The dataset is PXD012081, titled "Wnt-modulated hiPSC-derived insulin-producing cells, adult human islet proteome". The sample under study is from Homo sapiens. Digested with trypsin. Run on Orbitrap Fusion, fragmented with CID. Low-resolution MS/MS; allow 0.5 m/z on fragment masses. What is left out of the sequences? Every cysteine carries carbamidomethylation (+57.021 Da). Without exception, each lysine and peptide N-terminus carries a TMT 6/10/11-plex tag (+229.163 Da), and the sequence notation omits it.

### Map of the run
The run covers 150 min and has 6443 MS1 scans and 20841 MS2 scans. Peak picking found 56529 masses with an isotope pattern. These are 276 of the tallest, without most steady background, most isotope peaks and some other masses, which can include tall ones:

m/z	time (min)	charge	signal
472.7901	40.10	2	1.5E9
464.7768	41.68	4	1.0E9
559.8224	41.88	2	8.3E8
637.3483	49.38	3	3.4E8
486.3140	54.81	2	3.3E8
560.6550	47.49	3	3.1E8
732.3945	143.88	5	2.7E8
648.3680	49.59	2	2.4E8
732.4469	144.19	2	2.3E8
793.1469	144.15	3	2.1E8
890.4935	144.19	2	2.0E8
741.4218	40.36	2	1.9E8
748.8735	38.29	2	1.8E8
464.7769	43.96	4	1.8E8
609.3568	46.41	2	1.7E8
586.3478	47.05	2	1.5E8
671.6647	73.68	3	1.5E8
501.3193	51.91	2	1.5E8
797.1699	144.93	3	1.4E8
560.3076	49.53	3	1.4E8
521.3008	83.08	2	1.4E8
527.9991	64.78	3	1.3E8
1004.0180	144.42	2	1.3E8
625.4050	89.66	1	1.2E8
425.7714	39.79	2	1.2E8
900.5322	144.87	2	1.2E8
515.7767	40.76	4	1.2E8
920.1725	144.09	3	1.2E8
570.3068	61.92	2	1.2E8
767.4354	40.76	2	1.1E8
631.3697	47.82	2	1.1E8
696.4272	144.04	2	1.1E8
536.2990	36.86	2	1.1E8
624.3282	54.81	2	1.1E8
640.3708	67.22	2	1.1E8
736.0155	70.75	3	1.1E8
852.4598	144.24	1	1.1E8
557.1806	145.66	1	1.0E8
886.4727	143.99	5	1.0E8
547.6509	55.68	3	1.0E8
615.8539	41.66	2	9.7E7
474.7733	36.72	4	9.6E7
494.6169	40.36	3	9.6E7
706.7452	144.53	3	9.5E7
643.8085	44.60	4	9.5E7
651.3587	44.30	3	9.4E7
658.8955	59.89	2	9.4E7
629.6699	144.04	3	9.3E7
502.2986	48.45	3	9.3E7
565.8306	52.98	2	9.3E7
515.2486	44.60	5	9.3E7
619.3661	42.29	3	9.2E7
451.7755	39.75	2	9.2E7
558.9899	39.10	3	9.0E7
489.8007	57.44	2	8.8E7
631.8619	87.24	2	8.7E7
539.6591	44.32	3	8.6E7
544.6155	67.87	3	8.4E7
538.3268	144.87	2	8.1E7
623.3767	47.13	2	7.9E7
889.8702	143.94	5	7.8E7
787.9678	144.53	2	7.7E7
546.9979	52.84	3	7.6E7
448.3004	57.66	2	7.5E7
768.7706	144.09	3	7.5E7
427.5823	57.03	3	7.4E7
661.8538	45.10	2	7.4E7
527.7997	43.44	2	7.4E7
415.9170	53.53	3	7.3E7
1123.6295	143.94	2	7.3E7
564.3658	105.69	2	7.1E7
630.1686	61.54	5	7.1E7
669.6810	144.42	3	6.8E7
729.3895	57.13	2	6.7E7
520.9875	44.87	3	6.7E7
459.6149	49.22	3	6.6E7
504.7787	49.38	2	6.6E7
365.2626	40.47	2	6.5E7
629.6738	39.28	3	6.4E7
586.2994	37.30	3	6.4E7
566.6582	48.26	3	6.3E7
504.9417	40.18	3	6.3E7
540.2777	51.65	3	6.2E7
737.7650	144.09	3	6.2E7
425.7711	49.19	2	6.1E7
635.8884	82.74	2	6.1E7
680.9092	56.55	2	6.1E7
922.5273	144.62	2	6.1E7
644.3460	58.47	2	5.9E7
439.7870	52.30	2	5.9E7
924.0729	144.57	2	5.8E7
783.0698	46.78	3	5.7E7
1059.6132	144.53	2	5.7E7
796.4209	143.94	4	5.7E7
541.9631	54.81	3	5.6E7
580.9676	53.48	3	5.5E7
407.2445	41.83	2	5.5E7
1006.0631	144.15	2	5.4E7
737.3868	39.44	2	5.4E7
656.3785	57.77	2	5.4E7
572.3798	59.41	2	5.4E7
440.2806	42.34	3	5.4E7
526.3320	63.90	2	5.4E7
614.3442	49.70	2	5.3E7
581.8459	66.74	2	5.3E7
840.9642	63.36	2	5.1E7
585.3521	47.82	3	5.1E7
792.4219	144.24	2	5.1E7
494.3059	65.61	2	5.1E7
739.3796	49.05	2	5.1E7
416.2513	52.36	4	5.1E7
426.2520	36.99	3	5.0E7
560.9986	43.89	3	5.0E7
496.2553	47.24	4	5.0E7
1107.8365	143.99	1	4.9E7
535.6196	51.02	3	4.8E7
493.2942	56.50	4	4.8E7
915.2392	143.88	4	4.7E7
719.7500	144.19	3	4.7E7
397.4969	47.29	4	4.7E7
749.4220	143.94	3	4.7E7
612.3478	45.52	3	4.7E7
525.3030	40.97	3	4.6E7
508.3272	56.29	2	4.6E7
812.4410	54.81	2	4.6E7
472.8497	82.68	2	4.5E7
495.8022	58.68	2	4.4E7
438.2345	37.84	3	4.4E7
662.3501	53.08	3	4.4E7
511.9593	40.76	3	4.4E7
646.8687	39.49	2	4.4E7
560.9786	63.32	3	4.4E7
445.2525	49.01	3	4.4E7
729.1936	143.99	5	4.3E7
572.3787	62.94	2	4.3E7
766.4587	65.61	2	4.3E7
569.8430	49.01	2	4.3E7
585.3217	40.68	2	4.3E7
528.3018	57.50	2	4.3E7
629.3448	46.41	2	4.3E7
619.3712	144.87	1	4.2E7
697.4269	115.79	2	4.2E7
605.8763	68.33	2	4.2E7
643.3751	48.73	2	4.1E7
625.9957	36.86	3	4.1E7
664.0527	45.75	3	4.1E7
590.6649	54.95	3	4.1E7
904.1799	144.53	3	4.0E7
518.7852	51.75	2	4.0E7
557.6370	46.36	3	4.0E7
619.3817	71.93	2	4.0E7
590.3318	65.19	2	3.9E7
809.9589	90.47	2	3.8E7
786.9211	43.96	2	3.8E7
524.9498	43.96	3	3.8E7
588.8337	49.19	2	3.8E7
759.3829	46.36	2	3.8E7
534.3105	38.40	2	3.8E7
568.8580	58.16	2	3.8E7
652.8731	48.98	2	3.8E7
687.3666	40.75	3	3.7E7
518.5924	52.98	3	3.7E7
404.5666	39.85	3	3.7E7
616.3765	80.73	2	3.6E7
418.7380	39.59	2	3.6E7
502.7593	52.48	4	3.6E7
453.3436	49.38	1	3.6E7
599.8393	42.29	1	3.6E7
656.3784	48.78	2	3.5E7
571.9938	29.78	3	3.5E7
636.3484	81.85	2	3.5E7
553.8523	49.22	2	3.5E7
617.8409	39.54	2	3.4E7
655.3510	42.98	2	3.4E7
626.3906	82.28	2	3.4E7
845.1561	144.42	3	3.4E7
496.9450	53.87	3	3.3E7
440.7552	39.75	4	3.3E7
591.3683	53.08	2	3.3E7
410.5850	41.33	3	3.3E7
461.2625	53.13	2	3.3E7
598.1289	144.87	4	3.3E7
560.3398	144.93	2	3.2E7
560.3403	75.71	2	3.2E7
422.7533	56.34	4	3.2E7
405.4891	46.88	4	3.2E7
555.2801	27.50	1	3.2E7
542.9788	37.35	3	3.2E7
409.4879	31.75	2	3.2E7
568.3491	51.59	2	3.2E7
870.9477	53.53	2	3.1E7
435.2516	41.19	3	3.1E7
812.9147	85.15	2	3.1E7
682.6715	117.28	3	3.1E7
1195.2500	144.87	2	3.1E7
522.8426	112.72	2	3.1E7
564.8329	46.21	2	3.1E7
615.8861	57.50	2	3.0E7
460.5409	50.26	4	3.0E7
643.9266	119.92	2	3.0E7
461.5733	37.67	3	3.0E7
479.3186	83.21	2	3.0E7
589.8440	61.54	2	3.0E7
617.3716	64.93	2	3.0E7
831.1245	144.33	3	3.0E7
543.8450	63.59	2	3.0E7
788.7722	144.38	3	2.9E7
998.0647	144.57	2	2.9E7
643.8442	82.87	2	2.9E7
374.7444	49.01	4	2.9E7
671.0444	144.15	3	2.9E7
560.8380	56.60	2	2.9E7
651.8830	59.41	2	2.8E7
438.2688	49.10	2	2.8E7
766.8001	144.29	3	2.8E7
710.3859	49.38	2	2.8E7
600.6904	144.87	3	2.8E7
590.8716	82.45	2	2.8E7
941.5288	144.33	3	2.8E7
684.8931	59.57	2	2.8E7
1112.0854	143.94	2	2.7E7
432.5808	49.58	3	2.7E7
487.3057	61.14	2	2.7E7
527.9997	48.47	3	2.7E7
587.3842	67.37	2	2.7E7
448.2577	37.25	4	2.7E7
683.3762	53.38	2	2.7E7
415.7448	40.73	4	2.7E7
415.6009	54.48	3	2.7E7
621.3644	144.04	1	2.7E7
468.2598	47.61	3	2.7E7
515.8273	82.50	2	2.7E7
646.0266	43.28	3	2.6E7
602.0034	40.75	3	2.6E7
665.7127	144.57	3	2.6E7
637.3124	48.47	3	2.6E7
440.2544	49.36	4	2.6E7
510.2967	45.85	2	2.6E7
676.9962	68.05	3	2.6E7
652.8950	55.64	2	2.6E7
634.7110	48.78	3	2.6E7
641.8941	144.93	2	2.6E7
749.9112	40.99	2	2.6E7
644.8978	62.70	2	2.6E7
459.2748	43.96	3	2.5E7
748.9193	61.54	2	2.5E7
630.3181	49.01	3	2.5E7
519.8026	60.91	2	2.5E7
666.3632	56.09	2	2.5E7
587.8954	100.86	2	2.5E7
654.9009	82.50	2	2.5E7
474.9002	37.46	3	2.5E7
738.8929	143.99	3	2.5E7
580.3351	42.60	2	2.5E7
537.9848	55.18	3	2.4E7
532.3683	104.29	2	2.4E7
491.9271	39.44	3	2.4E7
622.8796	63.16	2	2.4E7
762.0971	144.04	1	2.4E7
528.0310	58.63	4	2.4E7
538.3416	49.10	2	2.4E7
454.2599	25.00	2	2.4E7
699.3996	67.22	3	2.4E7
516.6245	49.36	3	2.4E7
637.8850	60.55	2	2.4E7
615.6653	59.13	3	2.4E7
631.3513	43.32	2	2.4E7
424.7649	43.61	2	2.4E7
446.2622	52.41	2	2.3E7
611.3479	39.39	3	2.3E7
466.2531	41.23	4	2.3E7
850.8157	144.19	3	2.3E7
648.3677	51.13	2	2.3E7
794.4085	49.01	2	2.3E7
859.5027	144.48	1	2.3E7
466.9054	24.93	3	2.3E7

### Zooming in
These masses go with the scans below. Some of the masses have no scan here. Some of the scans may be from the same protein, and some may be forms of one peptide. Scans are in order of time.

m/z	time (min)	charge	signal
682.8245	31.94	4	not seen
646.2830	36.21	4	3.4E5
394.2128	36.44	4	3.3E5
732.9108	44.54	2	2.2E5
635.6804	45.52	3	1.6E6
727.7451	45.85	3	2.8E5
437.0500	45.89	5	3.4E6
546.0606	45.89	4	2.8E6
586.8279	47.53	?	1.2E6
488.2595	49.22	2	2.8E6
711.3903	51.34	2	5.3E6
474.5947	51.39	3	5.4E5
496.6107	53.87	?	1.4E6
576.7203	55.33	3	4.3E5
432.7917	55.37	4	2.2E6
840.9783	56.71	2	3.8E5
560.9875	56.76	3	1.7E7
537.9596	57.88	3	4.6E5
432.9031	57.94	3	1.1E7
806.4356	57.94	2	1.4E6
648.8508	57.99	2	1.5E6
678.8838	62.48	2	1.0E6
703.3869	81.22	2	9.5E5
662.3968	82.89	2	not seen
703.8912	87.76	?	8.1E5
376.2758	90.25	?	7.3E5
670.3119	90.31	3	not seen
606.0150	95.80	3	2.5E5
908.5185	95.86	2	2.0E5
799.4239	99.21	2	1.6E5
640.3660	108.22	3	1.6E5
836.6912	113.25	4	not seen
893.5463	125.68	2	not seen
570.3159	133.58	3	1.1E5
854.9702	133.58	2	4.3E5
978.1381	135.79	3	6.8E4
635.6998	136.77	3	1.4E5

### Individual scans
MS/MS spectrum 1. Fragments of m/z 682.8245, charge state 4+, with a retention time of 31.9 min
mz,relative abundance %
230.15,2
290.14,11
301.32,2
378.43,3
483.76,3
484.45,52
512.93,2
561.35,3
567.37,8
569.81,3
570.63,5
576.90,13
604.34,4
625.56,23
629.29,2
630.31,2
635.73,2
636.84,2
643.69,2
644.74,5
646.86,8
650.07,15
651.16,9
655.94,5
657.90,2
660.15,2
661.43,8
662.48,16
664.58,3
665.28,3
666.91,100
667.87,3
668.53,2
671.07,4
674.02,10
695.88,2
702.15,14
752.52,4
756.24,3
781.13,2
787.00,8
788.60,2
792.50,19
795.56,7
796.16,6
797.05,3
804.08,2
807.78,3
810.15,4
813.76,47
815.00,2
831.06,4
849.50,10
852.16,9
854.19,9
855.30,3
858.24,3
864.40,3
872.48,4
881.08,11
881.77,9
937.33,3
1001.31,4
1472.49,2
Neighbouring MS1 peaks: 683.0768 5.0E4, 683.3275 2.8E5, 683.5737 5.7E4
Annotation: 290.14: y2; 378.43: b3(2+); 484.45: b5(2+); 512.93: b6(2+); 561.35: b7(2+); 569.81: y10(2+); 576.90: b15(3+); 625.56: b16(3+) or y5; 646.86: b10(2+); 661.43: y13-H2O(2+); 702.15: b19(3+); 752.52: b13(2+); 787.00: b14-H2O(2+); 810.15: y23(3+); 813.76: b22(3+); 852.16: b23(3+); 854.19: y8; 855.30: y8+i; 864.40: b15(2+); 872.48: y19-H2O(2+); 881.08: y19(2+); 1001.31: y9
Suggested sequence: APKPDGPGGGPGGSHM(ox)GGN(deam)YGDDR (95%)

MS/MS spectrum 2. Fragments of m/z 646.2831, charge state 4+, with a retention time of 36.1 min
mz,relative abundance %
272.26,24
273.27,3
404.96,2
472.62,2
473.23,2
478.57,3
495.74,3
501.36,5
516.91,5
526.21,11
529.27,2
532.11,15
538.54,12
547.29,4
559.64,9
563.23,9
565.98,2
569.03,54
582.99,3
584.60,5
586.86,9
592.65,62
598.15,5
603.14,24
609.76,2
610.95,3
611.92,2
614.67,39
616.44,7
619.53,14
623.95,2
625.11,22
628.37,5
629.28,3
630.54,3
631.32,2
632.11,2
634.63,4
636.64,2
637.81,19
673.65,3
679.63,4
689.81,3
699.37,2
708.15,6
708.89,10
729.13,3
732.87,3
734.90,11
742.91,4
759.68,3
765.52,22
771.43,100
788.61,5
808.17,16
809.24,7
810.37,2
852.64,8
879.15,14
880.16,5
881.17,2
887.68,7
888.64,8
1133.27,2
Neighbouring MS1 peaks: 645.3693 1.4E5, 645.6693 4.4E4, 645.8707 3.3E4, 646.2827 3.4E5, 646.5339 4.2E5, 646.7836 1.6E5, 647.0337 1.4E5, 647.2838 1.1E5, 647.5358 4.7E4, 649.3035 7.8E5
Annotation: 272.26: y2; 526.21: b11(3+); 547.29: y4; 569.03: b12(3+); 592.65: b13(3+); 603.14: b8(2+); 625.11: b3-H2O; 689.81: y11(2+); 708.15: b10(2+); 771.43: b17(3+); 808.17: y6; 809.24: y6+i; 879.15: y7; 880.16: y7+i
Suggested sequence: CRPGYHGFPNCQACTCDPR (99%)

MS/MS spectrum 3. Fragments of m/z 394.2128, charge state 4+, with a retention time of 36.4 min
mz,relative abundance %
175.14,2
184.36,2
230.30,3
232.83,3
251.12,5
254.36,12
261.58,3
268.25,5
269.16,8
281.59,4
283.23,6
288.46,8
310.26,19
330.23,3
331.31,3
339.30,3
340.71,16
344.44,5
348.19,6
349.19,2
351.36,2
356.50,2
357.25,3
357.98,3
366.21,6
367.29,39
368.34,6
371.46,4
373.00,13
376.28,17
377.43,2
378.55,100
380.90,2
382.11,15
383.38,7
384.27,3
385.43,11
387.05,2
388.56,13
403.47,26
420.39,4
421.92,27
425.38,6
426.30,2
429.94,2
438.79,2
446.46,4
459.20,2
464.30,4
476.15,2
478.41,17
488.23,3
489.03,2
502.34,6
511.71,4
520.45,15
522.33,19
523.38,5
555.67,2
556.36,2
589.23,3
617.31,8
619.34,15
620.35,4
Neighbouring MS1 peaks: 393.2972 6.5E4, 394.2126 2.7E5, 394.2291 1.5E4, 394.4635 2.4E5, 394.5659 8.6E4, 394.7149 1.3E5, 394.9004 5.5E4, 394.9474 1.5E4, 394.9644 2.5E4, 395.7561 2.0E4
Annotation: 175.14: y1; 288.46: y2 or y7-NH3(3+); 310.26: y5(2+); 367.29: b1; 368.34: b1+i; 403.47: y10(3+); 421.92: b5(2+); 425.38: y3; 426.30: y3+i; 464.30: b2; 478.41: b6(2+); 520.45: y8(2+); 522.33: y4; 523.38: y4+i; 619.34: y5; 620.35: y5+i
Suggested sequence: HPACM(ox)LPPHLR (99%)

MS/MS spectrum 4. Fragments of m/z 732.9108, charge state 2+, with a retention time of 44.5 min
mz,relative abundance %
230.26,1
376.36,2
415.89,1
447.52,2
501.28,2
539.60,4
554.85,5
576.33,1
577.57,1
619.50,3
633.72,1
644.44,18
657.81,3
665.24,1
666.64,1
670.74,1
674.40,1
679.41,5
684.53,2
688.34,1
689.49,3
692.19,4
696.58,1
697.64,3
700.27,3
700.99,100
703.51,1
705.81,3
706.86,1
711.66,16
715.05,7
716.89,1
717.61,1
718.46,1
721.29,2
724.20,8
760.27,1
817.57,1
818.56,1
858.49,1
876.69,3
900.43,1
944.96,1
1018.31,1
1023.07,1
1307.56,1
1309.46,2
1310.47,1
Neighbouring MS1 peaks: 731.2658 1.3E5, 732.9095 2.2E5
Annotation: 376.36: y1; 724.20: precursor-H2O(2+)
Suggested sequence: AAEM(ox)ELQAK (80%); or anything else (20%)

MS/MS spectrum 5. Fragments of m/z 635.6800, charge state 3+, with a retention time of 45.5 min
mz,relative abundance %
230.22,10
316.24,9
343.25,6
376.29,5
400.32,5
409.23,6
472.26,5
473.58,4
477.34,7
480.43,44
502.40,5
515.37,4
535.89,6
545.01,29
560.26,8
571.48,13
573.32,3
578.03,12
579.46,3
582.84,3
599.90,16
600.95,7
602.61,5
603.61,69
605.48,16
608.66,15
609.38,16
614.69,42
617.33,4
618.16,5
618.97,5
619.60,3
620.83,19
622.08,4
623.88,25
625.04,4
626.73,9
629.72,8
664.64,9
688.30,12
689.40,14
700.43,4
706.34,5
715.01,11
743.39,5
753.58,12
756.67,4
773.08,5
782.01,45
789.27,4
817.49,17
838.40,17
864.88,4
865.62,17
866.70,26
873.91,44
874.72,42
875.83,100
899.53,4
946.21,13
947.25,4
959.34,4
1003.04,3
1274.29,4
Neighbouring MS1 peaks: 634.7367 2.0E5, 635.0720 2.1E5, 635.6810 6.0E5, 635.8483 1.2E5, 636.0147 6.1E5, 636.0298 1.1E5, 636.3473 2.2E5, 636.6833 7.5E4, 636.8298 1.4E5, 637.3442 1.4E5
Annotation: 316.24: y3(2+); 343.25: b1; 400.32: b2; 473.58: b6(2+); 480.43: y7(2+); 515.37: y2-NH3; 545.01: y8(2+); 560.26: b3; 573.32: b9(2+); 609.38: y9(2+); 688.30: b4; 743.39: y4-NH3; 753.58: y11(2+); 782.01: y12(2+); 817.49: b5; 946.21: b6; 947.25: b6+i; 959.34: y7
Suggested sequence: LGCQEEGAAEVKR (99%)

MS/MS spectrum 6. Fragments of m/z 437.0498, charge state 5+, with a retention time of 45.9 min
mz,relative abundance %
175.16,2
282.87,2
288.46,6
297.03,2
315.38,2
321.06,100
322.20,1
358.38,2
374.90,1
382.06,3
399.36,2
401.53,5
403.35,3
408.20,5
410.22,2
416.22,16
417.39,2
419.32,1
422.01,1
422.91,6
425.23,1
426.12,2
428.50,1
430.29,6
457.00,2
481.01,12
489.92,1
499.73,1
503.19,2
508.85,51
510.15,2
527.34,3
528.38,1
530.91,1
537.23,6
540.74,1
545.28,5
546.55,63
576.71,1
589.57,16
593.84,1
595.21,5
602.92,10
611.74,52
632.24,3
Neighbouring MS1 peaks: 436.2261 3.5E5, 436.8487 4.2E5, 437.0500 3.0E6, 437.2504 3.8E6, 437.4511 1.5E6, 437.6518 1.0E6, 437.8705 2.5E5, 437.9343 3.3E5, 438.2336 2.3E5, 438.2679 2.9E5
Annotation: 175.16: y1; 416.22: y3; 417.39: y3+i; 481.01: b6(2+); 508.85: b12(3+); 527.34: y4-H2O; 545.28: y4; 546.55: b13(3+); 589.57: b14(3+); 611.74: y11(2+)
Suggested sequence: QPHRPDPGRPVGLEQLR (99%)

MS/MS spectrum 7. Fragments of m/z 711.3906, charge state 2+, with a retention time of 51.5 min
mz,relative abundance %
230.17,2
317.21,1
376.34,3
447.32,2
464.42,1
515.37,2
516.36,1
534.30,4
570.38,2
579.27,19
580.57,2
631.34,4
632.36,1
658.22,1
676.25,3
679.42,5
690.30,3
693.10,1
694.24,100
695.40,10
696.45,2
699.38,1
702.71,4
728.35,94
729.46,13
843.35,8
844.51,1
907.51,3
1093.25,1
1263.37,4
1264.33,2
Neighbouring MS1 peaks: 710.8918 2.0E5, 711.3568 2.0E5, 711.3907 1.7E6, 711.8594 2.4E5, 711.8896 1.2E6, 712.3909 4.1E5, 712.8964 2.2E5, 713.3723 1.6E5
Annotation: 317.21: b1; 376.34: y1; 447.32: y2; 534.30: y3; 579.27: b3; 631.34: y4; 632.36: y4+i; 676.25: b4-H2O; 694.24: b4; 695.40: b4+i; 728.35: y5; 729.46: y5+i; 843.35: y6; 844.51: y6+i
Suggested sequence: SFDDPPSAK (99%)

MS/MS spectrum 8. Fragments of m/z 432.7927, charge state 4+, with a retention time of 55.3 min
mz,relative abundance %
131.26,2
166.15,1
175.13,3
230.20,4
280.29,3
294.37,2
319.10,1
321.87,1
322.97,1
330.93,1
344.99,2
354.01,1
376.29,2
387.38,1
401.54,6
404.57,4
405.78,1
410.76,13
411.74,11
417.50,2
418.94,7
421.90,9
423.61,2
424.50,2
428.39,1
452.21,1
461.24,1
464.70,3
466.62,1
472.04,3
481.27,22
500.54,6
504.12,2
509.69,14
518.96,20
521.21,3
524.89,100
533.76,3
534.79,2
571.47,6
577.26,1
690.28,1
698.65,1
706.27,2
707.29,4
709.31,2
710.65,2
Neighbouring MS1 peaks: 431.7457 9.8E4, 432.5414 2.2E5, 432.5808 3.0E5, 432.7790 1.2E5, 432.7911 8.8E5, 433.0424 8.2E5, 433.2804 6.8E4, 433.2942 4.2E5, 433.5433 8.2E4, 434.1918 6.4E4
Annotation: 175.13: y1; 294.37: b1(2+); 410.76: b5(3+); 481.27: b7(3+); 518.96: b8(3+); 571.47: y8(2+)
Suggested sequence: KTLAKPNIR (95%)

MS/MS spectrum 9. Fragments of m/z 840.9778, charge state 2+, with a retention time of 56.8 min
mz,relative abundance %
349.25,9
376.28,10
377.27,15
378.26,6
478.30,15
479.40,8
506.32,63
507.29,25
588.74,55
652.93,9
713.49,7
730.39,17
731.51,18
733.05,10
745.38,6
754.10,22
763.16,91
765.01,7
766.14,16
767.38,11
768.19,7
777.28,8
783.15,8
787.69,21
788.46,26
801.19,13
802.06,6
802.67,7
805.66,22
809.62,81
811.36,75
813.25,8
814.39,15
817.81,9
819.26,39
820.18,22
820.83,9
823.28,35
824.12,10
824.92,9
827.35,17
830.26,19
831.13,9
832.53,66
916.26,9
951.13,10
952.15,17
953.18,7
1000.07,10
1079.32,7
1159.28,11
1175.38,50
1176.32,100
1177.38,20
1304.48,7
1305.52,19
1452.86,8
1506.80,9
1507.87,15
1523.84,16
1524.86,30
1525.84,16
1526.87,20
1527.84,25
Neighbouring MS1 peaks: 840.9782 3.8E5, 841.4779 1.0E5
Annotation: 349.25: a1; 377.27: b1; 478.30: a2; 506.32: b2; 507.29: b2+i; 588.74: y8(2+); 652.93: y9(2+); 713.49: y4-NH3; 730.39: y4; 754.10: b9(2+); 1175.38: y8; 1304.48: y9; 1506.80: b9
Suggested sequence: FEPYANPTKR (95%)

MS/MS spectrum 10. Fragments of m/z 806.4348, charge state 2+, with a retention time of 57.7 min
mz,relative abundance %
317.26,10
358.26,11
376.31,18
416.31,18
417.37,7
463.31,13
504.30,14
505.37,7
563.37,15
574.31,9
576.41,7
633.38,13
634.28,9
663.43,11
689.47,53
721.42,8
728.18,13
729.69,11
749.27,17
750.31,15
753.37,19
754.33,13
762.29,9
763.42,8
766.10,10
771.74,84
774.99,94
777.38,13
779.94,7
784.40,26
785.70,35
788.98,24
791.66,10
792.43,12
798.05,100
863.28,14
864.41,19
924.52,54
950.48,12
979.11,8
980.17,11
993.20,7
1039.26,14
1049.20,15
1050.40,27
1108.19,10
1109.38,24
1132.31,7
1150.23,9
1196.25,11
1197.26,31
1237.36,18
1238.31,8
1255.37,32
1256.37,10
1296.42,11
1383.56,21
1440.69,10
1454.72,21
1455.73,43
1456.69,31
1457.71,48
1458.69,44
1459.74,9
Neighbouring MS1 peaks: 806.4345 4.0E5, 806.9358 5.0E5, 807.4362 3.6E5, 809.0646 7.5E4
Annotation: 317.26: b1; 358.26: y1-H2O; 376.31: y1; 416.31: b2; 504.30: y2; 563.37: b3; 633.38: y3; 721.42: a5; 749.27: b5; 762.29: y4; 863.28: y5
Suggested sequence: SVFGETEEQK (99%)

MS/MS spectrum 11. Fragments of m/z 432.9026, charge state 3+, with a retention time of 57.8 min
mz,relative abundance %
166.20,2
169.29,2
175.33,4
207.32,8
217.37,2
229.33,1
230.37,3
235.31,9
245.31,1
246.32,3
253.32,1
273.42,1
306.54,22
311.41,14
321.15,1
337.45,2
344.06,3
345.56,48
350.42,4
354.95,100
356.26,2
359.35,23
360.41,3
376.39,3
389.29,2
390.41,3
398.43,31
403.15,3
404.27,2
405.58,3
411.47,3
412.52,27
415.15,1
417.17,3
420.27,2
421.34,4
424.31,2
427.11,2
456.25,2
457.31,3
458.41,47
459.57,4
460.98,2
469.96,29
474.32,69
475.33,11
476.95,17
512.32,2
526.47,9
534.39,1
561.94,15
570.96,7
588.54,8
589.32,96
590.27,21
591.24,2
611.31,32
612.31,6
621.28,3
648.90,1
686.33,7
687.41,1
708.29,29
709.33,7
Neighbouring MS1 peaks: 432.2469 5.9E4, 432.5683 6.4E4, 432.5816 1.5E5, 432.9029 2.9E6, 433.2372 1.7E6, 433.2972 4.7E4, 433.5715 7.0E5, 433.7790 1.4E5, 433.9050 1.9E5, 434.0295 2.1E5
Annotation: 175.33: y1; 246.32: y2; 306.54: y5(2+); 354.95: y6(2+); 359.35: y3; 360.41: y3+i; 412.52: b5(2+); 458.41: b2; 459.57: b2+i; 469.96: b6(2+); 474.32: y4; 475.33: y4+i; 476.95: y8(2+); 526.47: b7(2+); 561.94: b8(2+); 589.32: b3; 590.27: b3+i; 611.31: y5; 612.31: y5+i; 686.33: b4; 687.41: b4+i; 708.29: y6; 709.33: y6+i
Suggested sequence: DLMPHDLAR (99%)

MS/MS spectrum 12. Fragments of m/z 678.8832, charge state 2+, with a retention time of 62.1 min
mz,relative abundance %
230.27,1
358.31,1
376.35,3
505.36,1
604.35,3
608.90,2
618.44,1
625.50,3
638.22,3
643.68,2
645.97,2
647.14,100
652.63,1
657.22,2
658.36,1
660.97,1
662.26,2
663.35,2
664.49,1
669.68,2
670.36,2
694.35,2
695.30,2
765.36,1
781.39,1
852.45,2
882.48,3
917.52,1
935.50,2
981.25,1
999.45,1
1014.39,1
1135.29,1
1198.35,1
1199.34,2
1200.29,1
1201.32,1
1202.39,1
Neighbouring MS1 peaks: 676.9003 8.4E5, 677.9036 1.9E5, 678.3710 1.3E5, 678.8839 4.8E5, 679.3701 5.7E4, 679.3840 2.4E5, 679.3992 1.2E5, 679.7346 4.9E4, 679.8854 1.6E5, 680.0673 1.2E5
Annotation: 376.35: y1
Suggested sequence: QM(ox)SFLEK (90%)

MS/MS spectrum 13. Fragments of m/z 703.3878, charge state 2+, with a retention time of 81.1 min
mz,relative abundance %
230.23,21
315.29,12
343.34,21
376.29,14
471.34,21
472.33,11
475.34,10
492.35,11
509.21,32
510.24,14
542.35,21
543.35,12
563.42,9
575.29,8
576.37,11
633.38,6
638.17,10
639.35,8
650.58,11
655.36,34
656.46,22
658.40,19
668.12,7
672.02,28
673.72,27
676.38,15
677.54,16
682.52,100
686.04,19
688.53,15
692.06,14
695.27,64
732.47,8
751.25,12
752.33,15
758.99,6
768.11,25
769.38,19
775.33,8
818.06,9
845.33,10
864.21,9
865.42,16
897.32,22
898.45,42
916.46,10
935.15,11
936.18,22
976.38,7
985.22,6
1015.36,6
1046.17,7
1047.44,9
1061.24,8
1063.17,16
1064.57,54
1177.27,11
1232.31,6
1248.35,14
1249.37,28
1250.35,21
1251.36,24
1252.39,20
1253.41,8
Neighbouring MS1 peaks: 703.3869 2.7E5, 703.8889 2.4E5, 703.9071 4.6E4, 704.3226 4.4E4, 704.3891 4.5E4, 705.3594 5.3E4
Annotation: 315.29: a1; 343.34: b1; 376.29: y6(2+); 471.34: b2; 509.21: y4; 510.24: y4+i; 542.35: b3; 638.17: y5; 655.36: b4; 695.27: precursor-NH3(2+); 751.25: y6; 864.21: y7
Suggested sequence: IQAIIESCSR (99%)

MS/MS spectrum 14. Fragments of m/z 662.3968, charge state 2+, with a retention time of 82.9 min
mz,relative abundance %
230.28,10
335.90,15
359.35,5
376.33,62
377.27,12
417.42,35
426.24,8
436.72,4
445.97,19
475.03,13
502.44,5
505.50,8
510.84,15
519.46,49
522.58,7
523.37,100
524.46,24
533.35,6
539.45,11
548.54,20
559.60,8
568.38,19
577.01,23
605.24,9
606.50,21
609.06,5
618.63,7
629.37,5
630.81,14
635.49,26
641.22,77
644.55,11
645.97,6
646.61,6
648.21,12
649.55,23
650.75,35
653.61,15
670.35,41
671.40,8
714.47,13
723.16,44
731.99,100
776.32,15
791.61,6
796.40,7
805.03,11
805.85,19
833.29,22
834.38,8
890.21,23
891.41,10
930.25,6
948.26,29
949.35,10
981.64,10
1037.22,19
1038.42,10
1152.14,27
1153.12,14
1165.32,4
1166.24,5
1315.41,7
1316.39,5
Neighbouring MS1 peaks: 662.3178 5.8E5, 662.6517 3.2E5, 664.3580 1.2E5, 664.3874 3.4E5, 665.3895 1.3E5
Annotation: nothing assigned
Suggested sequence: unknown

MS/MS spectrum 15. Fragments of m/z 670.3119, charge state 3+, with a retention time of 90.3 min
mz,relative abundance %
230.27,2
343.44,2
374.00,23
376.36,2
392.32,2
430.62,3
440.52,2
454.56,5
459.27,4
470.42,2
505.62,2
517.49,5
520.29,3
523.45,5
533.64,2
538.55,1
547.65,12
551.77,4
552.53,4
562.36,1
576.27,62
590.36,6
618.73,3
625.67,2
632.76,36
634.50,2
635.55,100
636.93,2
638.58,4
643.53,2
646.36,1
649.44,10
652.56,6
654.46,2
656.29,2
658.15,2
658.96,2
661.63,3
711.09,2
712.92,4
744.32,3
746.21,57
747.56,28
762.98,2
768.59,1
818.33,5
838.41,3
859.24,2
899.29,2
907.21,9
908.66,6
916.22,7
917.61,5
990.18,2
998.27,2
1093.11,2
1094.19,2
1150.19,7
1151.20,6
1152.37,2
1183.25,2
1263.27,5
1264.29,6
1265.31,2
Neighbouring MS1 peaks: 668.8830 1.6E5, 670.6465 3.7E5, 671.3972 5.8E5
Annotation: 374.00: y3-H2O; 547.65: b7(2+); 551.77: y9(2+); 632.76: b9(2+); 649.44: y5; 661.63: y11(2+); 744.32: b5; 746.21: y6; 859.24: y7; 907.21: b6; 916.22: y8; 1150.19: b8; 1151.20: b8+i; 1263.27: b9
Suggested sequence: ECAPGYWGLPEQGCR (99%)

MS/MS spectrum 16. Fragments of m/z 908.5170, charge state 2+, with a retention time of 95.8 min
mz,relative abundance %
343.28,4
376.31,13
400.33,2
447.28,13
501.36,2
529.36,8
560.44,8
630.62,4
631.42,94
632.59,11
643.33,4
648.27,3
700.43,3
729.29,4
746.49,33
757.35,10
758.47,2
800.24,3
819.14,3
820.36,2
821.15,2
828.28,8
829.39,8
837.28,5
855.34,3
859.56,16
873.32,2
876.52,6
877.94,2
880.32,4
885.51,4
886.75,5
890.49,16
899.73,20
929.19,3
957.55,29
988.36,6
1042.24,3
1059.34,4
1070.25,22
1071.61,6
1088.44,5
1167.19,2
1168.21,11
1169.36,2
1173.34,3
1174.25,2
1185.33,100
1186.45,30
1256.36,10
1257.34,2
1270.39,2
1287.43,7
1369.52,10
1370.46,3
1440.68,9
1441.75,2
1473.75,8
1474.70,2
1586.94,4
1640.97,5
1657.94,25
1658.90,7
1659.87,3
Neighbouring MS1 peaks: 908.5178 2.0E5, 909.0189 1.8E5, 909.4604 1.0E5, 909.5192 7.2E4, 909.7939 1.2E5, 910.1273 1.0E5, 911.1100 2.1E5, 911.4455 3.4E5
Annotation: 343.28: b1; 376.31: y1; 400.33: b2; 447.28: y2; 501.36: a3; 529.36: b3; 560.44: y3; 631.42: y4; 632.59: y4+i; 643.33: b4; 746.49: y5; 757.35: b5; 758.47: b5+i; 828.28: b6; 859.56: y6; 899.73: precursor-H2O(2+); 957.55: b7; 1070.25: b8; 1185.33: b9; 1186.45: b9+i; 1256.36: b10; 1257.34: b10+i; 1369.52: b11; 1370.46: b11+i; 1440.68: b12; 1441.75: b12+i; 1473.75: y12; 1474.70: y12+i
Suggested sequence: LGENNAELN(deam)ALAK (99%)

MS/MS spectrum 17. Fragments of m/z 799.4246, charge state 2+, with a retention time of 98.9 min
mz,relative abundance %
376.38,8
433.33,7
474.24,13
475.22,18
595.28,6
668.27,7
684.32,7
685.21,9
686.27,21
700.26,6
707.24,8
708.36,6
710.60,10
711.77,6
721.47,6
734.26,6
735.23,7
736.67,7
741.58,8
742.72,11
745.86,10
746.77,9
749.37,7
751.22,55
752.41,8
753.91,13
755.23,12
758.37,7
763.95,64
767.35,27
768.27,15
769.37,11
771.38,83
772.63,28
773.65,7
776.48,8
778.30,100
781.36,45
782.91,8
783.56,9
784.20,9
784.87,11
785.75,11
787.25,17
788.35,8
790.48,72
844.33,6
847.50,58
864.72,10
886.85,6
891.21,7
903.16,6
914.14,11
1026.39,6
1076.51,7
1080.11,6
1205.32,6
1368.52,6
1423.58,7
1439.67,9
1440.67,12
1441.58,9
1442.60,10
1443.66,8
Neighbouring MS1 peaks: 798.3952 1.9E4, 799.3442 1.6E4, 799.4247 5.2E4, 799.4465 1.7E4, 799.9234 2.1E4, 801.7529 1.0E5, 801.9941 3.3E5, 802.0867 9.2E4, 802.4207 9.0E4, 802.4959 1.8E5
Annotation: 684.32: y6; 734.26: b4-NH3; 751.22: b4; 752.41: b4+i; 790.48: precursor-H2O(2+); 847.50: y7; 914.14: b5; 1076.51: y9; 1205.32: y10; 1423.58: b10
Suggested sequence: YENDYPSVILR (98%)

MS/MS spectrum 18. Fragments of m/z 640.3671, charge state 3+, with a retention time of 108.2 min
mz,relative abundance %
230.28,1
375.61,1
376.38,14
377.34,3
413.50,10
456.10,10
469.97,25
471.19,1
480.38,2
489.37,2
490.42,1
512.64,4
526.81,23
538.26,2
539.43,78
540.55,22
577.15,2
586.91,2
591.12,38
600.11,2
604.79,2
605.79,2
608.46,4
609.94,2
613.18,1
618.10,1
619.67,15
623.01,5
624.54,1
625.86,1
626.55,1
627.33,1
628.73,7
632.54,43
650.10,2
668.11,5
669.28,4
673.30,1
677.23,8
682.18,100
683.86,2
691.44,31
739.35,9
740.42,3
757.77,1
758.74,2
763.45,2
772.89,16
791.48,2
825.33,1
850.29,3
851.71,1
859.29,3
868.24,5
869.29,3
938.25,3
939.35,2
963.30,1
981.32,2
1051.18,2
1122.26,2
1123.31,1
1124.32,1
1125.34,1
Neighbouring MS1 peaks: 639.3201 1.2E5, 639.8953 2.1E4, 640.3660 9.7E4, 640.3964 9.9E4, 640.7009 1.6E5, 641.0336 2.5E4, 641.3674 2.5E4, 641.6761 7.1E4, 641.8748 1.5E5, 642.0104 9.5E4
Annotation: 376.38: y1; 377.34: y1+i; 413.50: b5(2+); 469.97: b6(2+); 539.43: y2; 540.55: y2+i; 591.12: b8(2+); 632.54: b9-H2O(2+); 682.18: b10-H2O(2+) or b10-NH3(2+); 739.35: y4; 740.42: y4+i; 772.89: b11(2+); 850.29: y5-H2O; 868.24: y5; 869.29: y5+i; 938.25: b6; 939.35: b6+i; 981.32: y6
Suggested sequence: IHGCQILETVYK (95%)

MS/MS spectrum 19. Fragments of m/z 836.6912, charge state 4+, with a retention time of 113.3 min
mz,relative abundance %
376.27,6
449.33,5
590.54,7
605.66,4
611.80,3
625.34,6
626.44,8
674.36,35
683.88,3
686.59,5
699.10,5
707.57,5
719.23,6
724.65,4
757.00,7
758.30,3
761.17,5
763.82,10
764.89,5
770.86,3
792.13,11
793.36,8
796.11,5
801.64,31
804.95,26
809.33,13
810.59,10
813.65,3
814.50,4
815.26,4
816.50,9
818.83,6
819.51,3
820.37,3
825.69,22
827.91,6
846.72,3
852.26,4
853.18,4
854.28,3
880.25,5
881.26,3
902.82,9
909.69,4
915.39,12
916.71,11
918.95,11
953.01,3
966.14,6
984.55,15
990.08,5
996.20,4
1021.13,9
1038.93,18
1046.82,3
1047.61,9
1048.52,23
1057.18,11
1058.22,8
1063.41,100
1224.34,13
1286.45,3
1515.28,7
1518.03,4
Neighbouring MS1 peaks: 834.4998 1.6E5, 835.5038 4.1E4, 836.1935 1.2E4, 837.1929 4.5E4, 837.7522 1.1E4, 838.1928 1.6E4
Annotation: 376.27: y1; 590.54: y3; 625.34: b9(2+); 801.64: y5-NH3; 810.59: b19(3+) or y20-H2O(3+); 816.50: y20(3+); 902.82: b14(2+); 915.39: y6; 918.95: b22(3+); 1048.52: y16(2+); 1224.34: y20(2+)
Suggested sequence: YFSNRPGPTPGCQLPRPNCPVETLK (99%)

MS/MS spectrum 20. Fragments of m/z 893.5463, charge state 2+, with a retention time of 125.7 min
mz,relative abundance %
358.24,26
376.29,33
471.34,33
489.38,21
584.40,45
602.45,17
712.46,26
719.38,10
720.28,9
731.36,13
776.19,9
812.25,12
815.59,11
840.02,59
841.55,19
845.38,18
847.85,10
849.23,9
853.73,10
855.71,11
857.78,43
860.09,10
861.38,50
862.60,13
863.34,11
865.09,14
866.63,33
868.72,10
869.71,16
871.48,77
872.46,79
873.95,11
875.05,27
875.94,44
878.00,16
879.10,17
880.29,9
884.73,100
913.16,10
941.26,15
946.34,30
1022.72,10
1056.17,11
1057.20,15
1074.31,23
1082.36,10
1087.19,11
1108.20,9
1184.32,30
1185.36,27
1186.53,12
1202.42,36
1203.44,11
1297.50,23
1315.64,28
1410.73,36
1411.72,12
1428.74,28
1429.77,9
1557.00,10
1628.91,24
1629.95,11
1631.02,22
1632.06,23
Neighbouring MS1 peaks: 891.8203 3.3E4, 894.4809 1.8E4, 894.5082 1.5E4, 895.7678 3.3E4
Annotation: 358.24: b1 or y1-H2O; 376.29: y1; 471.34: b2; 489.38: y2; 584.40: b3 or y3-H2O; 602.45: y3; 712.46: b4; 731.36: y4; 845.38: y5; 884.73: precursor-H2O(2+); 941.26: b6; 946.34: y6; 1074.31: y7; 1202.42: y8; 1203.44: y8+i; 1297.50: b9; 1315.64: y9; 1410.73: b10; 1411.72: b10+i; 1428.74: y10; 1429.77: y10+i
Suggested sequence: QLLQQTNEILK (99%)

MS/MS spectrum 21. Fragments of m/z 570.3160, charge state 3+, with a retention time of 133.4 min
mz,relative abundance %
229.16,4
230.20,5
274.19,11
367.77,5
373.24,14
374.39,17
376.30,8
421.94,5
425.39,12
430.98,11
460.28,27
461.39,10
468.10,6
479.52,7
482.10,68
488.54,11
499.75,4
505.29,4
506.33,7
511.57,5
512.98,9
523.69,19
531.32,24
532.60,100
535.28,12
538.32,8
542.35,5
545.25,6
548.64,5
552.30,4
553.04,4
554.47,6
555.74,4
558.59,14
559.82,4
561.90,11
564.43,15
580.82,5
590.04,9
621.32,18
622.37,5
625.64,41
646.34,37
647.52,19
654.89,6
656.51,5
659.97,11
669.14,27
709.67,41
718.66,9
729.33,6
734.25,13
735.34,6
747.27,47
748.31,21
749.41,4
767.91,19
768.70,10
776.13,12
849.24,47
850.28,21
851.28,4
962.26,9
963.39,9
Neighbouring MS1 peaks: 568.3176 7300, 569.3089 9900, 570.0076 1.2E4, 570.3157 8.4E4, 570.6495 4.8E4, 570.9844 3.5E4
Annotation: 274.19: y2; 373.24: y3; 374.39: y7(2+); 425.39: b5(2+); 430.98: y8(2+); 460.28: y4; 461.39: y4+i; 482.10: b6(2+); 488.54: y9(2+); 531.32: y5; 532.60: b7(2+); 564.43: precursor-H2O(3+); 580.82: b8-H2O(2+); 590.04: b8(2+); 621.32: b3; 622.37: b3+i; 625.64: b9(2+); 646.34: y6; 647.52: y6+i; 659.97: b10-H2O(2+); 669.14: b10(2+); 709.67: b11-H2O(2+); 718.66: b11(2+); 729.33: y7-H2O; 747.27: y7; 748.31: y7+i; 767.91: b12(2+)
Suggested sequence: VYEIDITDASVVR (99%)

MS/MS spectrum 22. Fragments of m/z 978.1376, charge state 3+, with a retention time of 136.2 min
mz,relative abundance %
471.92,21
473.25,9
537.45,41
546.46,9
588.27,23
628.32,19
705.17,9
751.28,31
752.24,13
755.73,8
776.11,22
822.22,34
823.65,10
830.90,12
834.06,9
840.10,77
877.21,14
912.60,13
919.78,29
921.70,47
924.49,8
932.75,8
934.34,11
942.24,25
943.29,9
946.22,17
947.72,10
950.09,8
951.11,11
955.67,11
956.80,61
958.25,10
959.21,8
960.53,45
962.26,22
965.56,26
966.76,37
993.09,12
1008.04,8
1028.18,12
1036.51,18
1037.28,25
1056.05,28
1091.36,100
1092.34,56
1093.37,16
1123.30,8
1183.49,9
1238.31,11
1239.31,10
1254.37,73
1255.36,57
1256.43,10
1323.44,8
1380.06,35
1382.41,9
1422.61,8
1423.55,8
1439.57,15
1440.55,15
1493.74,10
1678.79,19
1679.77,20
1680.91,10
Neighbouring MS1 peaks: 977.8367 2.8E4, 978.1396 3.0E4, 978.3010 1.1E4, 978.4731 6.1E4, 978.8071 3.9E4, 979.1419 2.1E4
Annotation: 473.25: y4; 588.27: y5; 705.17: b5; 751.28: y6; 752.24: y6+i; 755.73: y14(2+); 776.11: b6 or b14(2+); 822.22: y7; 830.90: y16-H2O(2+); 840.10: y16(2+); 877.21: b7; 921.70: y17(2+); 1028.18: y19(2+); 1056.05: b19(2+); 1091.36: b9 or b20(2+); 1123.30: y9; 1238.31: y10; 1239.31: y10+i; 1254.37: b10; 1255.36: b10+i; 1380.06: b25(2+); 1382.41: y12; 1422.61: b12; 1423.55: b12+i; 1439.57: y13; 1440.55: y13+i; 1493.74: b13
Suggested sequence: TYGPGATTIYPAAGGSDDWAYDQGIR (99%)

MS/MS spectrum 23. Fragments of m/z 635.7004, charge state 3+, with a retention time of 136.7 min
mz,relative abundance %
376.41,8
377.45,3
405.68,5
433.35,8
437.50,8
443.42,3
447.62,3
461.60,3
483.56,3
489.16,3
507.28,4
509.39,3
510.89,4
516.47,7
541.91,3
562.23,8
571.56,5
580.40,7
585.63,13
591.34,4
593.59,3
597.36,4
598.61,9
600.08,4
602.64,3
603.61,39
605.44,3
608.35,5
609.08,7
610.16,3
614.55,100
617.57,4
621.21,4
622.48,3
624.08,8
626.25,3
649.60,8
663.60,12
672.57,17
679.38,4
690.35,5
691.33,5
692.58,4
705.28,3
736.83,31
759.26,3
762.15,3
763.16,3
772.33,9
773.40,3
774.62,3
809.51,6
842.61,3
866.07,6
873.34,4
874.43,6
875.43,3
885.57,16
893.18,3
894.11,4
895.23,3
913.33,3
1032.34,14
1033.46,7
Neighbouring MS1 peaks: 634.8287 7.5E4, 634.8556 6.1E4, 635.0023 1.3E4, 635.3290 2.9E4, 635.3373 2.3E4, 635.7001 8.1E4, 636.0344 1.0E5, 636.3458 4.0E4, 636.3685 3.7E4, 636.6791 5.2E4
Annotation: 376.41: y1; 433.35: y2; 580.40: y3; 585.63: b8(2+); 624.08: y9(2+); 663.60: b10(2+); 672.57: y10(2+); 679.38: y4; 736.83: b11(2+); 772.33: b5; 773.40: b5+i; 885.57: b6
Suggested sequence: QGFPIIFHGVM(ox)GK (99%)

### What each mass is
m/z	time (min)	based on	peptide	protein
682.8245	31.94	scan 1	APKPDGPGGGPGGSHM(ox)GGN(deam)YGDDR	FUS
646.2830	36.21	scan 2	CRPGYHGFPNCQACTCDPR	LAMA5
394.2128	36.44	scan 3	HPACM(ox)LPPHLR	LAMA5
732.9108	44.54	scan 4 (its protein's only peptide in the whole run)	AAEM(ox)ELQAK (uncertain)	TGIF1, if the peptide is right (rests on one peptide)
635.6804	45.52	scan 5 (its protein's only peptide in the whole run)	LGCQEEGAAEVKR	GRK5 (rests on one peptide)
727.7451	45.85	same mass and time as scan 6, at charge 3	QPHRPDPGRPVGLEQLR	ADI1
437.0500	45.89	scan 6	QPHRPDPGRPVGLEQLR	ADI1
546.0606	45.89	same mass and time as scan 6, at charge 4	QPHRPDPGRPVGLEQLR	ADI1
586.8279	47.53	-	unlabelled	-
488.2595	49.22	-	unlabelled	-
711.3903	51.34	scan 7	SFDDPPSAK	FUS (or a close relative)
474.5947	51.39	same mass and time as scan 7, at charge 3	SFDDPPSAK	FUS (or a close relative)
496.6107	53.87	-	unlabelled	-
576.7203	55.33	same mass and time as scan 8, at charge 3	KTLAKPNIR	HADHB
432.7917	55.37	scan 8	KTLAKPNIR	HADHB
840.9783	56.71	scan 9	FEPYANPTKR	HNRNPM
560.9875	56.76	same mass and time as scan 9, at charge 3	FEPYANPTKR	HNRNPM
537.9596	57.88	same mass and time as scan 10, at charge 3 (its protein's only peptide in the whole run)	SVFGETEEQK	HOXB6 (rests on one peptide)
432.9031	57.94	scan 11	DLMPHDLAR	HADHB
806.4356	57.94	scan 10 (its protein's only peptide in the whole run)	SVFGETEEQK	HOXB6 (rests on one peptide)
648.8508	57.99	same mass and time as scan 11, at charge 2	DLMPHDLAR	HADHB
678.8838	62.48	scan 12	QM(ox)SFLEK	TCF25
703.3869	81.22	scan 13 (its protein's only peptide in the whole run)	IQAIIESCSR	NOL4L (rests on one peptide)
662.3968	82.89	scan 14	unlabelled	-
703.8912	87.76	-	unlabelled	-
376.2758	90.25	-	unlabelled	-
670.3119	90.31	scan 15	ECAPGYWGLPEQGCR	LAMA5
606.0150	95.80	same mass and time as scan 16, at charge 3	LGENNAELN(deam)ALAK	CPB1
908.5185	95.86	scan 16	LGENNAELN(deam)ALAK	CPB1
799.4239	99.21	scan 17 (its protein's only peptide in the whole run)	YENDYPSVILR	ETS1 (rests on one peptide)
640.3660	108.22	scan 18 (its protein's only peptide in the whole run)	IHGCQILETVYK	TUBGCP4 (rests on one peptide)
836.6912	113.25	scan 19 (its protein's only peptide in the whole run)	YFSNRPGPTPGCQLPRPNCPVETLK	CDK7 (rests on one peptide)
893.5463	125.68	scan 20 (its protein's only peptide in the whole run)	QLLQQTNEILK	ANGPT1 (rests on one peptide)
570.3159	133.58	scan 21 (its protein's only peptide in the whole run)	VYEIDITDASVVR	WDR70 (rests on one peptide)
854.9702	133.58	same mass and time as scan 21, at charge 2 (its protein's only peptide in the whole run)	VYEIDITDASVVR	WDR70 (rests on one peptide)
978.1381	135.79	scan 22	TYGPGATTIYPAAGGSDDWAYDQGIR	CPB1
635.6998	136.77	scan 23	QGFPIIFHGVM(ox)GK	MOV10

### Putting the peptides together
- Scans 1 and 7: 2 peptides of RNA-binding protein FUS (FUS, P35637). These scans cover residues 340-348 and 449-472 of its 526 residues. 1 of the peptides could also come from a close relative.
- Scans 2, 3 and 15: 3 peptides of Laminin subunit alpha-5 (LAMA5, O15230). These scans cover residues 619-637, 2101-2115 and 3325-3335 of its 3695 residues.
- Scans 8 and 11: 2 peptides of Trifunctional enzyme subunit beta, mitochondrial (HADHB, P55084). These scans cover residues 44-52 and 73-81 of its 474 residues.
- Scans 16 and 22: 2 peptides of Carboxypeptidase B (CPB1, P15086). These scans cover residues 320-332 and 347-372 of its 417 residues.